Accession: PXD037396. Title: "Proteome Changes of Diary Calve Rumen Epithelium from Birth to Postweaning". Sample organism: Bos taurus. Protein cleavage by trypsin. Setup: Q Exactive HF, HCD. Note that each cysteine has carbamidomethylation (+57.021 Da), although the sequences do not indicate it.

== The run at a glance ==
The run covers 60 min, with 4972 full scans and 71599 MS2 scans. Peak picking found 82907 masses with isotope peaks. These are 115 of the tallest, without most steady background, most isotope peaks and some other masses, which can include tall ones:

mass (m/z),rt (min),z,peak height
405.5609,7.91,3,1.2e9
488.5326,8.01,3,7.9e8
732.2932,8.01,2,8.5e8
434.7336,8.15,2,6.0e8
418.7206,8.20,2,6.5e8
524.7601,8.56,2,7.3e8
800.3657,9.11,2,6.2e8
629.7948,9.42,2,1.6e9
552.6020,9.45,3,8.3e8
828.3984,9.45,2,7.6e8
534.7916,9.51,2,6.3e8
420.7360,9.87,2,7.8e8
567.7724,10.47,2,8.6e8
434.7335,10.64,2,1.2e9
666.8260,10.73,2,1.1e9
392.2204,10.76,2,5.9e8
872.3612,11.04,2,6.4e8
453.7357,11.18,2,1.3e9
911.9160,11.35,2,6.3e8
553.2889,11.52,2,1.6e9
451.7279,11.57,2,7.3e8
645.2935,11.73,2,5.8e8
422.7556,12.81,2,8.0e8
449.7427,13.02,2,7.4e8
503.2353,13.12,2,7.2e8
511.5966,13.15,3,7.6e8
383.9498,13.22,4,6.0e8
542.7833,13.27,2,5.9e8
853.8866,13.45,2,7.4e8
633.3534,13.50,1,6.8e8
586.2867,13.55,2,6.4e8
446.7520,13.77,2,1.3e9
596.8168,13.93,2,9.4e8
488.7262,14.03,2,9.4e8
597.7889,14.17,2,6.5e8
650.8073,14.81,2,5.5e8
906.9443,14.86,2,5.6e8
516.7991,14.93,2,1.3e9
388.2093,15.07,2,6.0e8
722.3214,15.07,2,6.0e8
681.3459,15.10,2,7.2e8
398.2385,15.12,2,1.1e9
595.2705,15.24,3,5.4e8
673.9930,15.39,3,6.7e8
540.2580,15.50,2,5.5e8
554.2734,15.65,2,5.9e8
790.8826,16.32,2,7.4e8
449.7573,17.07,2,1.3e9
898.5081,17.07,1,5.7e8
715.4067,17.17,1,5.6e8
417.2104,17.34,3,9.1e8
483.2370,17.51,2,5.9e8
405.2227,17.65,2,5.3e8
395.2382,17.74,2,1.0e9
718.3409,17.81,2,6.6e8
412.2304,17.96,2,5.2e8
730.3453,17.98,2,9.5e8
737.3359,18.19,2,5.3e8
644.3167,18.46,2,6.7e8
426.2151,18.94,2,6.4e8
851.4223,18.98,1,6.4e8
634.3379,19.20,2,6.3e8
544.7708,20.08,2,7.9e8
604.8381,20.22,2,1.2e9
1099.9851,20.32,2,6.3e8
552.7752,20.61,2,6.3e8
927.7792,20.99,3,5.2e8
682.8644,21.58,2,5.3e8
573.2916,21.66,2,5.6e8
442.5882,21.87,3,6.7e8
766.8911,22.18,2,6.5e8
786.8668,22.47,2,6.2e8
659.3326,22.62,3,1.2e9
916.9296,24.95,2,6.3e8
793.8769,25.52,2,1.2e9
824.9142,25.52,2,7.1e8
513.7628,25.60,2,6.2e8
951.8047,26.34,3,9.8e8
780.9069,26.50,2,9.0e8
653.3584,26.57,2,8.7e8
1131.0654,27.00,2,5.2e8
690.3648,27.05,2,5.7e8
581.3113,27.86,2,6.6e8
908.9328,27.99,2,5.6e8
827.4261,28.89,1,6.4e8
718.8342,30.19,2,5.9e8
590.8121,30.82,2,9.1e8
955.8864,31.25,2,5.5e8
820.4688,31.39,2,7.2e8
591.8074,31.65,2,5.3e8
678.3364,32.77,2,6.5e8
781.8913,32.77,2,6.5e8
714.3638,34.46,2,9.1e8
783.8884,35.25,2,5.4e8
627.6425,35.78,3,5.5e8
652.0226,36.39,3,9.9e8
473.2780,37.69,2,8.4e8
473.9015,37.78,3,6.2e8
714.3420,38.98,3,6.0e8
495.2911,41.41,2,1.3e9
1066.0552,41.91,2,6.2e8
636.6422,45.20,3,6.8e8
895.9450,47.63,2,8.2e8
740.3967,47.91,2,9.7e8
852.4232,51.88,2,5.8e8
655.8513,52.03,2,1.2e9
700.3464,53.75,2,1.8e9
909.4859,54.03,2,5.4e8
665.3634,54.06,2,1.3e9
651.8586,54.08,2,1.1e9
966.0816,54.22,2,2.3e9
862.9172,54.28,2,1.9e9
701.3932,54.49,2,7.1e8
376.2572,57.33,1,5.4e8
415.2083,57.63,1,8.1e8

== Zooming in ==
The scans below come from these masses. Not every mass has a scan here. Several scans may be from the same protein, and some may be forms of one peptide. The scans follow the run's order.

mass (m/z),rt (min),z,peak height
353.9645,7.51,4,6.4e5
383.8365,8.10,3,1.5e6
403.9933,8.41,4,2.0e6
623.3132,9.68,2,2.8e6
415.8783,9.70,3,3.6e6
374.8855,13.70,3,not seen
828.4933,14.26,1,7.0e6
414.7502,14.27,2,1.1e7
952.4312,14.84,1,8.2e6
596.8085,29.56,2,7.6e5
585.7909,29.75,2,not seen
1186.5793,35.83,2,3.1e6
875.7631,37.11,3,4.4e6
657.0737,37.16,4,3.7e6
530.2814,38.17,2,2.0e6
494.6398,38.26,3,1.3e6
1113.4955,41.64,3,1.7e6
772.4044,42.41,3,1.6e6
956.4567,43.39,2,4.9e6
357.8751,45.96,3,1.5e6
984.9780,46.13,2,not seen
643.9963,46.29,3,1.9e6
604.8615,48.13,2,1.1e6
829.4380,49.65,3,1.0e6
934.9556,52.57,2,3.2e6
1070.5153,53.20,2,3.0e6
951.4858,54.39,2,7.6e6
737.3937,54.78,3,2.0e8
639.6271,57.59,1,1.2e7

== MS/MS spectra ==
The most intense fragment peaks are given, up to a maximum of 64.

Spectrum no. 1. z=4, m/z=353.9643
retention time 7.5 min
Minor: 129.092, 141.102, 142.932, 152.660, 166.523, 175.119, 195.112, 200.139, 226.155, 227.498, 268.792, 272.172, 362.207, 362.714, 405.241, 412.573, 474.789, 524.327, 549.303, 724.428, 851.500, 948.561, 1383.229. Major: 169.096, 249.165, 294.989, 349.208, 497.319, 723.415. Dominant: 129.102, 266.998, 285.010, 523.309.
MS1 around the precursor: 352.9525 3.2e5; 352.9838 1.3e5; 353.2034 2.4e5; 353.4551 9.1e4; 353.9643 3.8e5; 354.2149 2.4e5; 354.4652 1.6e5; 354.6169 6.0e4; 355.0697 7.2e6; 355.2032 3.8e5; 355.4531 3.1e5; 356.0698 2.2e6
Possible sequences:
1. AKPAPPKPEPKPR - 99%
Source protein: High mobility group nucleosome-binding domain-containing protein 3 (HMGN3, Q3ZBV4)
Annotated peaks: 175.119 y1, 200.139 b2, 249.165 y4^2, 272.172 y2, 349.208 y9^3, 362.207 y6^2, 405.241 y11^3, 474.789 y8^2, 497.319 y4, 523.309 y9^2, 549.303 int. PPKPE, 723.415 y6, 851.500 y7, 948.561 y8

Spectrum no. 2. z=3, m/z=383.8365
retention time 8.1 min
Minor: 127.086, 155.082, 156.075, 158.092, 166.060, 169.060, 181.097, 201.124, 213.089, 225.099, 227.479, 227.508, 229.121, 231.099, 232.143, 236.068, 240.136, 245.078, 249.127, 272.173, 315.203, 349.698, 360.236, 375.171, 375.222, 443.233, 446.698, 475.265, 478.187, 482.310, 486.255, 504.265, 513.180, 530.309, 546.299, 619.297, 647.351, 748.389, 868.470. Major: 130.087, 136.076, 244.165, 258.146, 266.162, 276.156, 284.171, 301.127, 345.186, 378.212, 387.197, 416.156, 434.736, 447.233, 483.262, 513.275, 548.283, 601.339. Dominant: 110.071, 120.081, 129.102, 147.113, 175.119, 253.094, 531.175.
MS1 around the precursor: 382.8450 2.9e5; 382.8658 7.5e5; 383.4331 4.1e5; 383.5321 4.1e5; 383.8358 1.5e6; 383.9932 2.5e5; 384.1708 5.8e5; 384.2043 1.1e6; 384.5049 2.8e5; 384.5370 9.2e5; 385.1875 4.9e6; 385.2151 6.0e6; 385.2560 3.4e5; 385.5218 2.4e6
Possible sequences:
1. DHYDATYHK - 99%
Source protein: Integrin alpha-6 (ITGA6, A0AAA9SAT9)
Annotated peaks: 110.071 immonium H, 129.102 y1-H2O, 130.087 y1-NH3, 136.076 immonium Y, 147.113 y1, 225.099 a2, 253.094 b2, 266.162 y2-H2O, 284.171 y2, 416.156 b3, 447.233 y3, 513.180 b4-H2O, 531.175 b4, 548.283 y4

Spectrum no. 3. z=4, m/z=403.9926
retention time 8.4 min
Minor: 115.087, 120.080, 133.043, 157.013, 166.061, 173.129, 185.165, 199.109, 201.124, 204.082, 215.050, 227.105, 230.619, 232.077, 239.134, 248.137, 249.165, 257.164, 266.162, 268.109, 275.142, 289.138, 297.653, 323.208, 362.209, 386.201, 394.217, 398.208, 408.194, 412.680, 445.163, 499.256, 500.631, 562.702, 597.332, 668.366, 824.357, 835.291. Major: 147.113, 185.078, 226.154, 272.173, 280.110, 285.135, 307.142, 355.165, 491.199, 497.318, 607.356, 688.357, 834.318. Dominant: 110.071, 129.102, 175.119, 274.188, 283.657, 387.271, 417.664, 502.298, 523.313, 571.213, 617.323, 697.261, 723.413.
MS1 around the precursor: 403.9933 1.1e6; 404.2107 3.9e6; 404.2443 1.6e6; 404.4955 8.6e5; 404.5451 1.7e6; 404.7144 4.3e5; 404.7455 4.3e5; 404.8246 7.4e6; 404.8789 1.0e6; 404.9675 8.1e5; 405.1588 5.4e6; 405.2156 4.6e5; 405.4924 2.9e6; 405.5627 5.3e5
Compared with scan 1, this peptide measures about 200.11 Da heavier. Shared peaks include scan 1's y1, y2, y4, y4^2, y6, y6^2 and y9^2.
Possible sequences:
1. LSAKPAPPKPEPKPR - 99%
Source protein: High mobility group nucleosome-binding domain-containing protein 3 (HMGN3, Q3ZBV4)
Annotated peaks: 173.129 a2, 175.119 y1, 201.124 b2, 249.165 y4^2, 272.173 y2, 362.209 y6^2, 497.318 y4, 500.631 y14^3, 523.313 y9^2, 607.356 b12^2, 723.413 y6

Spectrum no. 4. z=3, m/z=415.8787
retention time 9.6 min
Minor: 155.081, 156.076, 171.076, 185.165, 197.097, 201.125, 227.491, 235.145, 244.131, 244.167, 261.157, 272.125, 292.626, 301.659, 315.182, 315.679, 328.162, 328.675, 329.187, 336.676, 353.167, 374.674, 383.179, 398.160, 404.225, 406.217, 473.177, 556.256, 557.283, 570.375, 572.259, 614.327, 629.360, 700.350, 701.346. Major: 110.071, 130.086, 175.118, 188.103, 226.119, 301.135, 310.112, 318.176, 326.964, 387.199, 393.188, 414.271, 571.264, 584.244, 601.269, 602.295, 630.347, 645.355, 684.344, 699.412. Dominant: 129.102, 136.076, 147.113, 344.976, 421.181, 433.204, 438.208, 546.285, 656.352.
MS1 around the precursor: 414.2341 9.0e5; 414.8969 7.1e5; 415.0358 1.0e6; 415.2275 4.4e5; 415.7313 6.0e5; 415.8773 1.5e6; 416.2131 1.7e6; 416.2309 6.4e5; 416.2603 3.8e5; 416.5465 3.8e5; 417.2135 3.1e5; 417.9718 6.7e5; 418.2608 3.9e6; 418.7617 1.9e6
Possible sequences:
1. KGDHYVLN(deam)GNK - 99%
Source protein: Isovaleryl-CoA dehydrogenase, mitochondrial (IVD, Q3SZI8)
Annotated peaks: 110.071 immonium H, 129.102 y1-H2O, 130.086 y1-NH3, 136.076 immonium Y, 147.113 y1, 244.131 y2-NH3, 261.157 y2, 292.626 b5-NH3^2, 301.135 b5^2, 310.112 int. GDH, 318.176 y3, 421.181 b4-NH3, 433.204 y4, 438.208 b4, 473.177 int. GDHY, 546.285 y5, 584.244 b5-NH3, 601.269 b5, 645.355 y6, 700.350 b6

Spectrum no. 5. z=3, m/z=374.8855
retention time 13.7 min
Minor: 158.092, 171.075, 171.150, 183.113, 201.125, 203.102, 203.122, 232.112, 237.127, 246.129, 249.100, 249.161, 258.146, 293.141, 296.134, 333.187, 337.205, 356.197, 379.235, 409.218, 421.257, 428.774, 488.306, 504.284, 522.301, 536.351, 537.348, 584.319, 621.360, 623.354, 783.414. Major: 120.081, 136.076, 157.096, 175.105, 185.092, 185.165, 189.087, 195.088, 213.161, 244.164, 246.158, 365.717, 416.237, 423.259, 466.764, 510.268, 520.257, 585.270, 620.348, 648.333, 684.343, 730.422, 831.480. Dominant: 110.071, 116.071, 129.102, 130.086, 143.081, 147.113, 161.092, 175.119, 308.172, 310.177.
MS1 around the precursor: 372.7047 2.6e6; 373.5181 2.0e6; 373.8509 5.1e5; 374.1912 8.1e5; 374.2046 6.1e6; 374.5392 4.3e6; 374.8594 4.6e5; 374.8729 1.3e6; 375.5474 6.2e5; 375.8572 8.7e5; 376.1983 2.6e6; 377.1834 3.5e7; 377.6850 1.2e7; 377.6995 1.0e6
Possible sequences: unassigned

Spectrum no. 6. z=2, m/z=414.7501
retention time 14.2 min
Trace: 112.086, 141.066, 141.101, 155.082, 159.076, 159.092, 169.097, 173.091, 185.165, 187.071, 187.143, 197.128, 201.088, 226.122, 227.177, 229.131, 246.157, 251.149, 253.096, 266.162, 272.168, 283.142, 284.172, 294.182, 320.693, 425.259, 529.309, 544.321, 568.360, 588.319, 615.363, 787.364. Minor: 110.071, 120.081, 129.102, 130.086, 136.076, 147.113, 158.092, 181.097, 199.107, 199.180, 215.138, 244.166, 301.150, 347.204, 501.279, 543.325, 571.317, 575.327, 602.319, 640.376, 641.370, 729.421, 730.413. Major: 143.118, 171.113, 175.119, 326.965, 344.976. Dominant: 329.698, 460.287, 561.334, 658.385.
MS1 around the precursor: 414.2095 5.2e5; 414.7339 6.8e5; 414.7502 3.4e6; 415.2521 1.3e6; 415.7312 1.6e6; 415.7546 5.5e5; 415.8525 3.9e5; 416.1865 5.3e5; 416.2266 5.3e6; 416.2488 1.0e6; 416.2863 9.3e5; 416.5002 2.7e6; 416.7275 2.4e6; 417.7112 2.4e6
Possible sequences:
1. VAPTLTAR - 99%
Source protein: Cytochrome b-c1 complex subunit 9 (UQCR10, P00130)
Annotated peaks: 112.086 immonium R-NH3, 141.101 int. AP-CO, 143.118 a2, 155.082 int. TA-H2O, 158.092 y1-NH3, 169.097 int. AP, 171.113 b2, 173.091 int. TA, 175.119 y1, 181.097 int. PT-H2O, 187.143 int. TL-CO, 197.128 int. TL-H2O, 199.107 int. PT, 215.138 int. TL, 229.131 y2-NH3, 246.157 y2, 272.168 y5-H2O^2, 320.693 y6-H2O^2, 329.698 y6^2, 347.204 y3, 460.287 y4, 543.325 y5-H2O, 561.334 y5, 640.376 y6-H2O, 658.385 y6, 729.421 y7

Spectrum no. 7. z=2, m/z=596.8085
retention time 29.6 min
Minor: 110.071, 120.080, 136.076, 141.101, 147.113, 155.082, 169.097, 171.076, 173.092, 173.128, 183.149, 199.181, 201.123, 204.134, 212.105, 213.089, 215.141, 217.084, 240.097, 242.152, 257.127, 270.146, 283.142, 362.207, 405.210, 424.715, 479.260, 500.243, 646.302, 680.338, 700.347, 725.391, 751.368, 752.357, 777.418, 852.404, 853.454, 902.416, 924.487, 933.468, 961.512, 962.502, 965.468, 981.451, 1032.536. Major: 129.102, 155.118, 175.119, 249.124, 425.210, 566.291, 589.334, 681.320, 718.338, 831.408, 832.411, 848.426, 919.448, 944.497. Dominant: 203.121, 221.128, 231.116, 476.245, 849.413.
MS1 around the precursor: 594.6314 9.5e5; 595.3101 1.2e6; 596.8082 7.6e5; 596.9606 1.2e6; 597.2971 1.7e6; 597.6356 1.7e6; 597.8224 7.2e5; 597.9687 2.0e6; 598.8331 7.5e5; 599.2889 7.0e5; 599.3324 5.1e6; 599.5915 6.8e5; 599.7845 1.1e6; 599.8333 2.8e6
Possible sequences:
1. VMLPAN(deam)SFQGK - 65%
2. VMLPANSFQGK as its M+1 isotope - 35%
A deamidated peptide is hard to tell from a heavier isotope of the unmodified one.
Source protein: 2,4-dienoyl-CoA reductase [(3E)-enoyl-CoA-producing], mitochondrial (DECR1, A0A3Q1LNW7)
Annotated peaks, taking the likeliest candidate: 120.080 immonium F, 129.102 y1-H2O, 147.113 y1, 203.121 a2, 204.134 y2, 231.116 b2, 425.210 y8^2, 479.260 y4, 566.291 y5, 681.320 y6, 752.357 y7, 831.408 y8-H2O, 832.411 y8-H2O+i, 849.413 y8, 962.502 y9

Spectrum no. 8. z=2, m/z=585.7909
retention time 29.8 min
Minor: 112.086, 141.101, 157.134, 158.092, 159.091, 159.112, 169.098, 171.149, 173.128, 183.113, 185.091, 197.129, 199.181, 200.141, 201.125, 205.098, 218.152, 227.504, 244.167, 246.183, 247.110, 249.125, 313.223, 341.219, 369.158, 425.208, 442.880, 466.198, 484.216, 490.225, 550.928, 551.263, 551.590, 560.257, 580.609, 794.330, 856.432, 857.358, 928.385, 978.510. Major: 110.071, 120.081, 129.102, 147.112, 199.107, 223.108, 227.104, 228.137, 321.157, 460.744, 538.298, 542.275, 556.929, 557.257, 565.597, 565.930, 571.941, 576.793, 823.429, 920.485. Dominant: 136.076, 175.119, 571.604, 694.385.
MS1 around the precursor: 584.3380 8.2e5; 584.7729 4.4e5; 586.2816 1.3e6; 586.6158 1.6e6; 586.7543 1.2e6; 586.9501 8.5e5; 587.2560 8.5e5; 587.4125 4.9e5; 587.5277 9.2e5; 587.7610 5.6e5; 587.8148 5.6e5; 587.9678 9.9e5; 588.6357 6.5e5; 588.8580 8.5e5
Possible sequences:
1. YSPEGVLYSR - 99%
Source protein: aldehyde oxidase (AOX4, E1BL62)
Annotated peaks: 112.086 immonium R-NH3, 136.076 immonium Y, 158.092 y1-NH3, 175.119 y1, 223.108 a2, 425.208 y3, 460.744 y8^2, 538.298 y4, 576.793 p-H2O^2, 694.385 y6, 823.429 y7, 920.485 y8

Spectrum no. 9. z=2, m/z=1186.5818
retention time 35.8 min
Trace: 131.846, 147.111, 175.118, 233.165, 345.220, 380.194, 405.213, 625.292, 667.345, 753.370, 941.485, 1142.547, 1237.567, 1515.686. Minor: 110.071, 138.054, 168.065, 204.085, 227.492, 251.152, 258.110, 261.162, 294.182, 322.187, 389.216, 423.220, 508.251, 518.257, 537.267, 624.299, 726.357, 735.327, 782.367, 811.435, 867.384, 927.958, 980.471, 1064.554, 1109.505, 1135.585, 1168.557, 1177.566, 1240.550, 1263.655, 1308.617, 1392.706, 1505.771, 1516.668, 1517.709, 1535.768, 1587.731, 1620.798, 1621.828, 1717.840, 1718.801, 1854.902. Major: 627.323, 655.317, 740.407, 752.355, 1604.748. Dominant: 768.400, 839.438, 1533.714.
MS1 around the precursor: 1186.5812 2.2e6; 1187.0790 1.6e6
Possible sequences:
1. FLQEHLAPQAQEIDQSNEFK - 99%
Source protein: Isovaleryl-CoA dehydrogenase, mitochondrial (IVD, Q3SZI8)
Annotated peaks: 110.071 immonium H, 147.111 y1, 233.165 a2, 258.110 int. QE, 261.162 b2, 294.182 y2, 322.187 int. HLA, 380.194 int. EHL, 389.216 b3, 405.213 y3-H2O, 423.220 y3, 508.251 int. LQEH, 518.257 b4, 537.267 y4, 624.299 y5, 627.323 a5, 655.317 b5, 735.327 y6-NH3, 740.407 a6, 752.355 y6, 768.400 b6, 839.438 b7, 867.384 y7, 927.958 y16^2, 980.471 y8, 1064.554 b9, 1109.505 y9, 1135.585 b10, 1177.566 p-H2O^2, 1237.567 y10, 1263.655 b11, 1308.617 y11, 1392.706 b12, 1505.771 b13, 1515.686 y13-H2O, 1516.668 y13-NH3, 1533.714 y13, 1587.731 y14-NH3, 1604.748 y14, 1620.798 b14, 1717.840 y15, 1854.902 y16

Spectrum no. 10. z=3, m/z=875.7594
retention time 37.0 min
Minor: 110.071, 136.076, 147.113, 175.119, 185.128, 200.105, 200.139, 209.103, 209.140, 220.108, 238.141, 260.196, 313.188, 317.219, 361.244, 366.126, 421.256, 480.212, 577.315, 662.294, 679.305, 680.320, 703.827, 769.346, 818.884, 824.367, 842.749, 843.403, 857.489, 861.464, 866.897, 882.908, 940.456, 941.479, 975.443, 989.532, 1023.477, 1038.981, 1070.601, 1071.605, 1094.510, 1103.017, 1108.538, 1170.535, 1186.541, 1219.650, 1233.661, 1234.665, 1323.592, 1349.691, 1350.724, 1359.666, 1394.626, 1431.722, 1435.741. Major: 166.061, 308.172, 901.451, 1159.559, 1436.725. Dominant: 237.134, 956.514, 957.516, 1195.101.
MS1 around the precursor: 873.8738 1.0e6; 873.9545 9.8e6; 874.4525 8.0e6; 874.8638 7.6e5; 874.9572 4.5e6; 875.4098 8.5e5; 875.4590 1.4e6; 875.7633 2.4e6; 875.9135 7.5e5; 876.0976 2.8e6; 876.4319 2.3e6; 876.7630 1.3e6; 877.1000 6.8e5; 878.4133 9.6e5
Possible sequences:
1. VHAIQCDVRDPDMVQNAVSETIK - 99%
Source protein: 2,4-dienoyl-CoA reductase [(3E)-enoyl-CoA-producing], mitochondrial (DECR1, A0A3Q1LNW7)
Annotated peaks: 110.071 immonium H, 147.113 y1, 185.128 int. AI, 209.103 int. HA, 209.140 a2, 237.134 b2, 260.196 y2, 308.172 b3, 313.188 int. AIQ, 361.244 y3, 421.256 b4, 577.315 y5, 703.827 b12^2, 769.346 b13^2, 818.884 b14^2, 824.367 b7, 843.403 y15-NH3^2, 861.464 y8, 882.908 b15^2, 901.451 y16^2, 975.443 b17^2, 989.532 y9, 1038.981 y18^2, 1070.601 y10-H2O, 1094.510 y19-NH3^2, 1103.017 y19^2, 1159.559 y20^2, 1186.541 y21-NH3^2, 1219.650 y11, 1431.722 y13

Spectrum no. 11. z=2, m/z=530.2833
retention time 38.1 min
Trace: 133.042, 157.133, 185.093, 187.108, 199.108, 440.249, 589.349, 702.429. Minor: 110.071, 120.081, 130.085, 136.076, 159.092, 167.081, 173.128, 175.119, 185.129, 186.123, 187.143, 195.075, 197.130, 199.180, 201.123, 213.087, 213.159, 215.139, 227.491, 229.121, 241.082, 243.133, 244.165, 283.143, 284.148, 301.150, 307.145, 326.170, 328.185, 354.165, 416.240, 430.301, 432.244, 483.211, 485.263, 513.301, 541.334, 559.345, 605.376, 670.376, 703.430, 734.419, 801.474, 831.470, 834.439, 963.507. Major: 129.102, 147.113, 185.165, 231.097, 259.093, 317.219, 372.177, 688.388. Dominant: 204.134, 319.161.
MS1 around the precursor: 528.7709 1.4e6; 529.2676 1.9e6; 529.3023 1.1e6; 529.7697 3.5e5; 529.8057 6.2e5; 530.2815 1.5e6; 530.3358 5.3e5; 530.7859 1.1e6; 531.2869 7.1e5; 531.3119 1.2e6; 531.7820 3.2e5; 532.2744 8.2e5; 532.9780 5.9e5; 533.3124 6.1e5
Possible sequences:
1. EELEELIGK - 99%
Source protein: Isopentenyl-diphosphate Delta-isomerase 1 (IDI1, Q1LZ95)
Annotated peaks: 129.102 y1-H2O, 130.085 y1-NH3, 147.113 y1, 186.123 y2-H2O, 187.108 y2-NH3, 204.134 y2, 231.097 a2, 241.082 b2-H2O, 259.093 b2, 317.219 y3, 354.165 b3-H2O, 372.177 b3, 430.301 y4, 483.211 b4-H2O, 485.263 int. LEEL, 541.334 y5-H2O, 559.345 y5, 670.376 y6-H2O, 688.388 y6, 801.474 y7

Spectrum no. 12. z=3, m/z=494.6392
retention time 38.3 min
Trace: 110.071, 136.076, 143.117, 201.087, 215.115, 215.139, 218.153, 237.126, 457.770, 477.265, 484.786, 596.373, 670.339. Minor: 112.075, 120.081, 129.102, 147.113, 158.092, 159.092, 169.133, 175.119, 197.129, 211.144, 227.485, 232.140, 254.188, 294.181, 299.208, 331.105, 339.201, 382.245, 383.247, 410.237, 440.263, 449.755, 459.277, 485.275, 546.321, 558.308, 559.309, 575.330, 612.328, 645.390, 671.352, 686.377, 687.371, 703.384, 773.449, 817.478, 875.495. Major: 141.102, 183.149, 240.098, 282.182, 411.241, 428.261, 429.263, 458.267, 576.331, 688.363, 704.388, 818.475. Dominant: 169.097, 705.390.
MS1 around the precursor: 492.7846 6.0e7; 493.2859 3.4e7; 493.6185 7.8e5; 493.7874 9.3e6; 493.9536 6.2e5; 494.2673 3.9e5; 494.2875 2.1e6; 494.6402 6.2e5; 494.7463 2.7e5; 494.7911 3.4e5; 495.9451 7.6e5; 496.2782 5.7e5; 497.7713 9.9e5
Possible sequences:
1. VSKPALLGAVSAVAAK - 90%
Source protein: aldehyde oxidase (AOX4, E1BL62)
Annotated peaks: 129.102 y1-H2O, 147.113 y1, 169.097 b2-H2O, 218.153 y2, 546.321 y6, 596.373 b6, 645.390 y7, 773.449 y9

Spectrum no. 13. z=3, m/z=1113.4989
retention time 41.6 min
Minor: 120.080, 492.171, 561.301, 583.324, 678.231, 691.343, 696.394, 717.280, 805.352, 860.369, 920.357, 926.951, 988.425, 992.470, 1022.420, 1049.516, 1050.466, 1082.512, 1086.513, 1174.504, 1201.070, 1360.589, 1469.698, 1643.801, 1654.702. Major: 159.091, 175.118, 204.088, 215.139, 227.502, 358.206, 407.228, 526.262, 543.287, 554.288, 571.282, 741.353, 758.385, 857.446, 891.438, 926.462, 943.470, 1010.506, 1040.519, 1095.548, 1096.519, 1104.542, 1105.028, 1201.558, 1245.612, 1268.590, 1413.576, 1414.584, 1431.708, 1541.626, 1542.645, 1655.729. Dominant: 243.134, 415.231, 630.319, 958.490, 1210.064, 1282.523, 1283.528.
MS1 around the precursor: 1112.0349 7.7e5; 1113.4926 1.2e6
Possible sequences:
1. IEFDNDADPSSESKEDQWMGVTVQSQGPGGK - 90%
Source protein: Integrin alpha-6 (ITGA6, A0AAA9SAT9)
Annotated peaks: 120.080 immonium F, 159.091 immonium W, 215.139 a2, 243.134 b2, 358.206 y4, 415.231 y5, 492.171 int. FDND, 526.262 y6-NH3, 543.287 y6, 630.319 y7, 717.280 b6-NH3, 741.353 y8-NH3, 758.385 y8, 805.352 b7, 857.446 y9, 920.357 b8, 958.490 y10, 1040.519 y11-NH3, 1201.070 y23-H2O^2, 1201.558 y23-NH3^2, 1210.064 y23^2, 1245.612 y13, 1282.523 b23-NH3^2, 1360.589 y26^2, 1431.708 y14

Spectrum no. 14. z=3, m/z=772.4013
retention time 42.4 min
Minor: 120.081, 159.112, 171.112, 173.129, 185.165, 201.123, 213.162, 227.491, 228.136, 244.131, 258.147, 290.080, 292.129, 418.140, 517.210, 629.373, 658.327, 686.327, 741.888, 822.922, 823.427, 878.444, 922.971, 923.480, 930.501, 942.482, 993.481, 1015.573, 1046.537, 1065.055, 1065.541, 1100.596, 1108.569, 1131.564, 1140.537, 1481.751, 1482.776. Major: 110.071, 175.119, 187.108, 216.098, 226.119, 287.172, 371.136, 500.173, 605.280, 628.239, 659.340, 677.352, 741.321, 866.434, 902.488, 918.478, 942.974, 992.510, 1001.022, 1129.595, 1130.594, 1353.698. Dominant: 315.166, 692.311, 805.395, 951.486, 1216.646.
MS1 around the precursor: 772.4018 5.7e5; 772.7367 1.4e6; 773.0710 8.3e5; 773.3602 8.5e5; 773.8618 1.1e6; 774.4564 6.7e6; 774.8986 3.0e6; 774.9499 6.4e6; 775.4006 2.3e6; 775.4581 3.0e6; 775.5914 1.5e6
Possible sequences:
1. VSGAVGLSYGAHSNLCINQIVR - 99%
Source protein: Isovaleryl-CoA dehydrogenase, mitochondrial (IVD, Q3SZI8)
Annotated peaks: 110.071 immonium H, 159.112 a2, 171.112 int. AV, 173.129 int. LS-CO, 175.119 y1, 185.165 int. IV-CO, 187.108 b2, 201.123 int. LS, 213.162 int. IV, 216.098 int. SGA, 226.119 b3-H2O, 228.136 int. NL, 244.131 b3, 258.147 int. GLS, 287.172 a4, 292.129 int. YGA, 315.166 b4, 629.373 y5, 677.352 y11^2, 822.922 y14^2, 823.427 y14^2+i, 866.434 y15^2, 902.488 y7, 922.971 y16^2, 923.480 y16^2+i, 942.482 y17-H2O^2, 942.974 y17-NH3^2, 951.486 y17^2, 992.510 y18-NH3^2, 1001.022 y18^2, 1015.573 y8, 1065.055 y20^2, 1108.569 y21^2, 1216.646 y10, 1353.698 y11, 1481.751 y13

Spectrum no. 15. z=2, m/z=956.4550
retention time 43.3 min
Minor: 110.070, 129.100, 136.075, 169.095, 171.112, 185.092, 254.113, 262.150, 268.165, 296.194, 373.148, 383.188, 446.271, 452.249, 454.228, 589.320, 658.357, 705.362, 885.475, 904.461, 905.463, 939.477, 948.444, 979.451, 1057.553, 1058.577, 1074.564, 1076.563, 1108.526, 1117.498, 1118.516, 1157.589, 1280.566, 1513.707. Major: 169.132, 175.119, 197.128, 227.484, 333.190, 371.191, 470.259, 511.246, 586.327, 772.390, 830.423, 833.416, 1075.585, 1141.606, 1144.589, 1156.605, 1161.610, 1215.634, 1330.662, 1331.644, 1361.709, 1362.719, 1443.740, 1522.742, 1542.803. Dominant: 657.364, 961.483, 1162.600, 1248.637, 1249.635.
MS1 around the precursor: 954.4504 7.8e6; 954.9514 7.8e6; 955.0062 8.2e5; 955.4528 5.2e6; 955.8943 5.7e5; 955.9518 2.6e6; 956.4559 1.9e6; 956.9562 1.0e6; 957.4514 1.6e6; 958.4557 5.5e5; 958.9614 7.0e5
Possible sequences:
1. GMTTCLSSLGAQCVIASR - 99%
Source protein: 2,4-dienoyl-CoA reductase [(3E)-enoyl-CoA-producing], mitochondrial (DECR1, A0A3Q1LNW7)
Annotated peaks: 175.119 y1, 262.150 y2, 333.190 y3, 373.148 b4-H2O, 446.271 y4, 705.362 y6, 833.416 y7, 904.461 y8, 905.463 y8+i, 961.483 y9, 1057.553 y10-NH3, 1074.564 y10, 1144.589 y11-NH3, 1161.610 y11, 1248.637 y12, 1361.709 y13, 1362.719 y13+i
Probable co-eluting peptide: SSPVVIDASTAIDAPSNLR, 2+, precursor 957.00. Ions: 371.191 b4, 470.259 b5, 586.327 y5, 657.364 y6, 772.390 y7, 885.475 y8, 1141.606 b12, 1215.634 y12, 1330.662 y13, 1443.740 y14, 1542.803 y15

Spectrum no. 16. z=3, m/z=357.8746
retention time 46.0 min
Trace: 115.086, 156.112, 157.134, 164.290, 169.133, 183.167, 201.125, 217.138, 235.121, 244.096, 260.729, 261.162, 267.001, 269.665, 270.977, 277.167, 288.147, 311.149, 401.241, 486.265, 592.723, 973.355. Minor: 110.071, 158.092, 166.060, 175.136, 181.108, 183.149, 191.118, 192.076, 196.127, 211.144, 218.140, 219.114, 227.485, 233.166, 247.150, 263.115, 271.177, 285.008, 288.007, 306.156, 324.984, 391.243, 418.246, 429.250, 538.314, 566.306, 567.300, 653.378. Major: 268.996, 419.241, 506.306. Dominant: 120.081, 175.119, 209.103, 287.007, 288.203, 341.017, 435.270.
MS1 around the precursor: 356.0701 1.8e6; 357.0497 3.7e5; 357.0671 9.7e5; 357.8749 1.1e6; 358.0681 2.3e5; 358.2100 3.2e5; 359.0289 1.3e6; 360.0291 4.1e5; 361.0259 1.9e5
Possible sequences:
1. AHPLFAFLR - 99%
Source protein: Glutathione peroxidase 1 (GPX1, P00435)
Annotated peaks: 110.071 immonium H, 120.081 immonium F, 158.092 y1-NH3, 175.119 y1, 181.108 a2, 183.149 int. PL-CO, 191.118 int. FA-CO, 209.103 b2, 211.144 int. PL, 218.140 y3^2, 219.114 int. FA, 235.121 int. HP, 271.177 y2-NH3, 288.147 b3-H2O, 288.203 y2, 306.156 b3, 391.243 a4, 418.246 y3-NH3, 419.241 b4, 429.250 int. PLFA, 435.270 y3, 506.306 y4, 538.314 a5, 566.306 b5, 653.378 y5

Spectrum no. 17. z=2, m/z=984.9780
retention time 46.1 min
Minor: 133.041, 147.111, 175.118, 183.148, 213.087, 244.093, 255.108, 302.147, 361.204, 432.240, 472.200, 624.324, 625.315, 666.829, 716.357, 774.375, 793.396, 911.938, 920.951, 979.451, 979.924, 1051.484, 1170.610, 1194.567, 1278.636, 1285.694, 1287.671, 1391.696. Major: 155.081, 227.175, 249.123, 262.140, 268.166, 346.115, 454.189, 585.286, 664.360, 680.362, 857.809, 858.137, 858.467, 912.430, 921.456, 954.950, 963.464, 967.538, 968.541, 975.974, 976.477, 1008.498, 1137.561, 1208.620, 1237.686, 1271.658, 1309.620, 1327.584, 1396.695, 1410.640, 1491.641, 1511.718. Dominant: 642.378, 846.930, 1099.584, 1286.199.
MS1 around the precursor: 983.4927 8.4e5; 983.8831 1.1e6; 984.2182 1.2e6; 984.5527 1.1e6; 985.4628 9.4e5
Possible sequences:
1. EFPGFLENQKDPLAVDK, carrying a sodium ion in place of a proton (+21.982 Da) at an undetermined site - 90%
Source protein: Protein S100-A10 (S100A10, P60902)
Annotated peaks: 147.111 y1, 249.123 a2, 262.140 y2, 302.147 int. FPG, 361.204 y3, 432.240 y4, 642.378 y6, 846.930 y15^2, 911.938 b16^2, 975.974 p-H2O^2, 976.477 p-NH3^2, 1278.636 y11, 1327.584 b11, 1391.696 y12

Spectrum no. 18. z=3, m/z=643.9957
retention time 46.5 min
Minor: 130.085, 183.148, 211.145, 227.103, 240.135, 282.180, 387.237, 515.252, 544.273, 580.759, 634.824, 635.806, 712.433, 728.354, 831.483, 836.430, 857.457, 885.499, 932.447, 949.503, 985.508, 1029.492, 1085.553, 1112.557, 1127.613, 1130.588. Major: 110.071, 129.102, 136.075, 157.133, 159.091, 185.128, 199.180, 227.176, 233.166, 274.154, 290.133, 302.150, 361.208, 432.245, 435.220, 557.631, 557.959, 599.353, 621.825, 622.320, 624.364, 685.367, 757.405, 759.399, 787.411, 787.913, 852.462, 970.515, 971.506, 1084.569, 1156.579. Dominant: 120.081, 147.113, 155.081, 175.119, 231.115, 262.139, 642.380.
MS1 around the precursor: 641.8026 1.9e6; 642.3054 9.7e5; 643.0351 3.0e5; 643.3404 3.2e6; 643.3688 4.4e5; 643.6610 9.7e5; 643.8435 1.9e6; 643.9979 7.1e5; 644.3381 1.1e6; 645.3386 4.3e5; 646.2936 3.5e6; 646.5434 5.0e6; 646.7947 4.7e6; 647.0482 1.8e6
Possible sequences: unidentified

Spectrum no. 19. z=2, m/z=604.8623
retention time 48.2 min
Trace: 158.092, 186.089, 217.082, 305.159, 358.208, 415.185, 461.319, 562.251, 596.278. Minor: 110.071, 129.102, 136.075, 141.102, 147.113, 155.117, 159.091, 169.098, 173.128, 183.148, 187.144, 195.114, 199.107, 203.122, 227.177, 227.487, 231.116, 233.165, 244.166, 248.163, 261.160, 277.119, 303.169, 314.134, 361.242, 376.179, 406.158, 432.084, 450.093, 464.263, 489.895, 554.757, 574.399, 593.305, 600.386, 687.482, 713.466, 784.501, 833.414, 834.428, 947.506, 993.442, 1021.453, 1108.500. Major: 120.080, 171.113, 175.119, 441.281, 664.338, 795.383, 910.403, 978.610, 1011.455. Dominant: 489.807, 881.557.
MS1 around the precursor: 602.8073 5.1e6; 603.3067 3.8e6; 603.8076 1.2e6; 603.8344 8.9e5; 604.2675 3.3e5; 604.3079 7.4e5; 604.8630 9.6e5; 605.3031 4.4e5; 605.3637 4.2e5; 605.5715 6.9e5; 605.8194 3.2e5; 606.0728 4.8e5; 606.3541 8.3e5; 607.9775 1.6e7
Possible sequences:
1. VMPPALALQLR - 99%
Source protein: Sushi repeat containing protein X-linked (SRPX, A0ABI0P205)
Annotated peaks: 158.092 y1-NH3, 175.119 y1, 203.122 a2, 231.116 b2, 441.281 y8^2, 489.807 y9^2, 600.386 y5, 713.466 y6, 784.501 y7, 881.557 y8, 978.610 y9

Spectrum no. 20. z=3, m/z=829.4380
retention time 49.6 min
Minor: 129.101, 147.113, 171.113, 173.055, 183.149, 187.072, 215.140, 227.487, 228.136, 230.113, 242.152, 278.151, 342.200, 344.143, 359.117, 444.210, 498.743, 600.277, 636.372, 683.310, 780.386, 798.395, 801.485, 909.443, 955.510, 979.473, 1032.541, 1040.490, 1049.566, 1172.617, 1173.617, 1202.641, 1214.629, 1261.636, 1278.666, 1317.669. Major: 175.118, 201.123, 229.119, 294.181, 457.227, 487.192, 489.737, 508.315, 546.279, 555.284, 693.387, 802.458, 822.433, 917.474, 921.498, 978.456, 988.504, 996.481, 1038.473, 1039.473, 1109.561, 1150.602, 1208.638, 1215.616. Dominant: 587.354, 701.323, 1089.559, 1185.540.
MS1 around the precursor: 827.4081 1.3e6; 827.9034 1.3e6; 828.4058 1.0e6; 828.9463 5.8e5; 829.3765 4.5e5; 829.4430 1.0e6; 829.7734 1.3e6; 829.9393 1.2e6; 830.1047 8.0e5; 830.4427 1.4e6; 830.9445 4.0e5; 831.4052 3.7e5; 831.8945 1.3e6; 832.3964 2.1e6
Possible sequences:
1. GYHEITPPTLVQTQVEGGATLFK - 99%
Source protein: Asparagine--tRNA ligase, cytoplasmic (NARS, Q2KJG3)
Annotated peaks: 129.101 y1-H2O, 147.113 y1, 187.072 int. EG, 215.140 int. IT, 230.113 int. QT, 294.181 y2, 487.192 b4, 489.737 b9-H2O^2, 498.743 b9^2, 508.315 y4, 546.279 b10-H2O^2, 555.284 b10^2, 600.277 b5, 636.372 y6, 683.310 b6-H2O, 693.387 y7, 701.323 b6, 822.433 y8, 921.498 y9, 978.456 b9-H2O, 996.481 b9, 1032.541 y10-NH3, 1049.566 y10, 1109.561 b10, 1150.602 y11, 1208.638 b11, 1261.636 y12-NH3, 1278.666 y12
Probable co-eluting peptide: LDLDLTADSQPPVFK, 2+, precursor 829.94. Ions: 229.119 b2, 342.200 b3, 457.227 b4, 587.354 y5, 917.474 y8, 988.504 y9, 1089.559 y10, 1202.641 y11, 1317.669 y12

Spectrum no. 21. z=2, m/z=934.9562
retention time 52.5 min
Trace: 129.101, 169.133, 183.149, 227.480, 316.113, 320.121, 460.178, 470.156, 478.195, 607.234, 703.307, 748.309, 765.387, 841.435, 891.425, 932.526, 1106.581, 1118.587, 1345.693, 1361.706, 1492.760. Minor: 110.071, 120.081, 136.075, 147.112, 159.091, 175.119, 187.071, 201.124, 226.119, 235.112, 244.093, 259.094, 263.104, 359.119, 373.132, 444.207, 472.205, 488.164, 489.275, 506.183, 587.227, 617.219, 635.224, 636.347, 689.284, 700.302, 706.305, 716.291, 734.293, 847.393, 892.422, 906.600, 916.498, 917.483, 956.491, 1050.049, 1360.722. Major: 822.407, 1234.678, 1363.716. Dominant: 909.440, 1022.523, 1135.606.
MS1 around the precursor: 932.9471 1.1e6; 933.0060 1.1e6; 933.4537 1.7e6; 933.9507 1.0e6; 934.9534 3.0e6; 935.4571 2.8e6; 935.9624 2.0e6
Possible sequences:
1. FDGGEEVLISGEFNSLR - 99%
Source protein: 2,4-dienoyl-CoA reductase [(3E)-enoyl-CoA-producing], mitochondrial (DECR1, A0A3Q1LNW7)
Annotated peaks: 120.081 immonium F, 175.119 y1, 187.071 int. GE, 201.124 int. IS, 235.112 a2, 244.093 int. GGE, 259.094 int. EE, 263.104 b2, 316.113 int. GEE, 320.121 b3, 359.119 int. DGGE, 373.132 int. GGEE, 478.195 a5, 489.275 y4, 506.183 b5, 607.234 a6, 617.219 b6-H2O, 635.224 b6, 636.347 y5, 706.305 a7, 716.291 b7-H2O, 734.293 b7, 765.387 y6, 822.407 y7, 847.393 b8, 891.425 y8-H2O, 892.422 y8-NH3, 909.440 y8, 1022.523 y9, 1118.587 y10-NH3, 1135.606 y10, 1234.678 y11, 1345.693 y12-H2O, 1363.716 y12, 1492.760 y13

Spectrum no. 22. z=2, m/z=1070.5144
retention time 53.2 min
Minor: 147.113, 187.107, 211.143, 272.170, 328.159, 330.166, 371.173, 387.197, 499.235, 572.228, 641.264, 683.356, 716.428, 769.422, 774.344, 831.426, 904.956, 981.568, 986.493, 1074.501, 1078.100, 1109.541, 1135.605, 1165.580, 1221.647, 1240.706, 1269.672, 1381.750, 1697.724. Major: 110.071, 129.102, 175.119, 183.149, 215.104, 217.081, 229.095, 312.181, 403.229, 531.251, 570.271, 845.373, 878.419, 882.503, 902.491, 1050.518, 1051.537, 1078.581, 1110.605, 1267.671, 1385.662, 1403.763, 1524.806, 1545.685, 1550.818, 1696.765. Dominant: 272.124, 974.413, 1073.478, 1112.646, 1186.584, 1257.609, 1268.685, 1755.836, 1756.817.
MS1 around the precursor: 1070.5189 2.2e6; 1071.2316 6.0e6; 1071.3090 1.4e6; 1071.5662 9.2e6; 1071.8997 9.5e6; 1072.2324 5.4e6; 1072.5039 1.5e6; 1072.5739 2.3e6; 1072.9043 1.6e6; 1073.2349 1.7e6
Possible sequences:
1. DVGLPLCQALVEAQDGSPDR - 99%
Source protein: Tetratricopeptide repeat protein 38 (FLJ20699, Q0V7L6)
Annotated peaks: 175.119 y1, 183.149 int. LP-CO, 187.107 a2, 211.143 int. LP, 215.104 b2, 272.124 b3, 371.173 int. PLC, 387.197 y3, 499.235 int. PLCQ, 531.251 y5, 570.271 int. PLCQA, 683.356 int. PLCQAL, 774.344 y7, 845.373 y8, 878.419 y16^2, 974.413 y9, 1050.518 b10-NH3, 1073.478 y10, 1186.584 y11, 1257.609 y12, 1385.662 y13, 1545.685 y14, 1755.836 y16

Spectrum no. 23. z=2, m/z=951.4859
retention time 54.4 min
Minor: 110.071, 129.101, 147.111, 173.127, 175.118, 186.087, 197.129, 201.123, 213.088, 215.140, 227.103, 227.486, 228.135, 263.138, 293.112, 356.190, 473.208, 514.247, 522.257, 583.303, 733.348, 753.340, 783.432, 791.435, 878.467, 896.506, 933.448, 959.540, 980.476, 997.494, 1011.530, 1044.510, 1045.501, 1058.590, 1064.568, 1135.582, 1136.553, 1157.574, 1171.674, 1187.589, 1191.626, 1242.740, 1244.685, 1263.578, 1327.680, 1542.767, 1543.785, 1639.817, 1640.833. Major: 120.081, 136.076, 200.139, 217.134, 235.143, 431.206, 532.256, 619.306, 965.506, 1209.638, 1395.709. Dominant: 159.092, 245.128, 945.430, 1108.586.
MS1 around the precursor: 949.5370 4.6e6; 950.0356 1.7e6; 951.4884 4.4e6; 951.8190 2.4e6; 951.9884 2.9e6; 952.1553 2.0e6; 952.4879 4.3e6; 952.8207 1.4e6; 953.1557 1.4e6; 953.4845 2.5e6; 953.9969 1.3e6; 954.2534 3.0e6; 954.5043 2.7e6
Possible sequences:
1. VYPFWTPDISLSSYVK - 99%
Source protein: Tetratricopeptide repeat protein 38 (FLJ20699, Q0V7L6)
Annotated peaks: 120.081 immonium F, 129.101 y1-H2O, 136.076 immonium Y, 147.111 y1, 159.092 immonium W, 235.143 a2, 245.128 b2-H2O, 263.138 b2, 431.206 int. PFW, 532.256 int. PFWT, 583.303 y5, 783.432 y7, 896.506 y8, 1011.530 y9, 1108.586 y10, 1191.626 y11-H2O, 1209.638 y11, 1395.709 y12, 1542.767 y13, 1639.817 y14, 1640.833 y14+i

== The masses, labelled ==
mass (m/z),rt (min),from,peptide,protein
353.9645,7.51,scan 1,AKPAPPKPEPKPR,HMGN3
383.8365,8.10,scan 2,DHYDATYHK,ITGA6
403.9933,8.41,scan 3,LSAKPAPPKPEPKPR,HMGN3
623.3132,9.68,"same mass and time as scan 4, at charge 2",KGDHYVLN(deam)GNK,IVD
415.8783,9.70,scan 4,KGDHYVLN(deam)GNK,IVD
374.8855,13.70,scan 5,unlabelled,-
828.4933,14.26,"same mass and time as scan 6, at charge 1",VAPTLTAR,UQCR10
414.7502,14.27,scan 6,VAPTLTAR,UQCR10
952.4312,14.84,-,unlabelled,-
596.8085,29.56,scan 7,VMLPAN(deam)SFQGK (uncertain),DECR1
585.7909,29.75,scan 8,YSPEGVLYSR,AOX4
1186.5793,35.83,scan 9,FLQEHLAPQAQEIDQSNEFK,IVD
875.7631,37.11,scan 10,VHAIQCDVRDPDMVQNAVSETIK,DECR1
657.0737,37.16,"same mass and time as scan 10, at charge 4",VHAIQCDVRDPDMVQNAVSETIK,DECR1
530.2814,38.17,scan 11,EELEELIGK,IDI1
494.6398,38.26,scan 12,VSKPALLGAVSAVAAK,AOX4
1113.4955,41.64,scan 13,IEFDNDADPSSESKEDQWMGVTVQSQGPGGK,ITGA6
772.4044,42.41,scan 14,VSGAVGLSYGAHSNLCINQIVR,IVD
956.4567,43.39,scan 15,GMTTCLSSLGAQCVIASR,DECR1
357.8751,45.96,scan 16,AHPLFAFLR,GPX1
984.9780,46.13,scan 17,EFPGFLENQKDPLAVDK with a sodium ion in place of a proton (+21.982 Da) (unlocalised),S100A10
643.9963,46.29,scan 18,unlabelled,-
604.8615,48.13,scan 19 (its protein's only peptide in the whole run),VMPPALALQLR,SRPX (rests on one peptide)
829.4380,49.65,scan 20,GYHEITPPTLVQTQVEGGATLFK,NARS
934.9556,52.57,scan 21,FDGGEEVLISGEFNSLR,DECR1
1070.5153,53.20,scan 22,DVGLPLCQALVEAQDGSPDR,Tetratricopeptide repeat protein 38 (Q0V7L6)
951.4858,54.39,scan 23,VYPFWTPDISLSSYVK,Tetratricopeptide repeat protein 38 (Q0V7L6)
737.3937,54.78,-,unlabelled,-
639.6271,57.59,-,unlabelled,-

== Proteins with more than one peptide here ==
- Scans 1 and 3: 2 peptides of High mobility group nucleosome-binding domain-containing protein 3 (HMGN3, Q3ZBV4). These scans cover residues 30-44 of its 100 residues.
- Scans 2 and 13: 2 peptides of Integrin alpha-6 (ITGA6, A0AAA9SAT9). These scans cover residues 97-127 and 1048-1056 of its 1073 residues.
- Scans 4, 9 and 14: 3 peptides of Isovaleryl-CoA dehydrogenase, mitochondrial (IVD, Q3SZI8). These scans cover residues 59-78, 121-142 and 186-196 of its 426 residues.
- Scans 7, 10, 15 and 21: 4 peptides of 2,4-dienoyl-CoA reductase [(3E)-enoyl-CoA-producing], mitochondrial (DECR1, A0A3Q1LNW7). These scans cover residues 44-54, 68-85, 105-127 and 293-309 of its 329 residues.
- Scans 8 and 12: 2 peptides of aldehyde oxidase (AOX4, E1BL62). These scans cover residues 808-823 and 1219-1228 of its 1335 residues.
- Scans 22 and 23: 2 peptides of Tetratricopeptide repeat protein 38 (FLJ20699, Q0V7L6). These scans cover residues 168-183 and 374-393 of its 460 residues.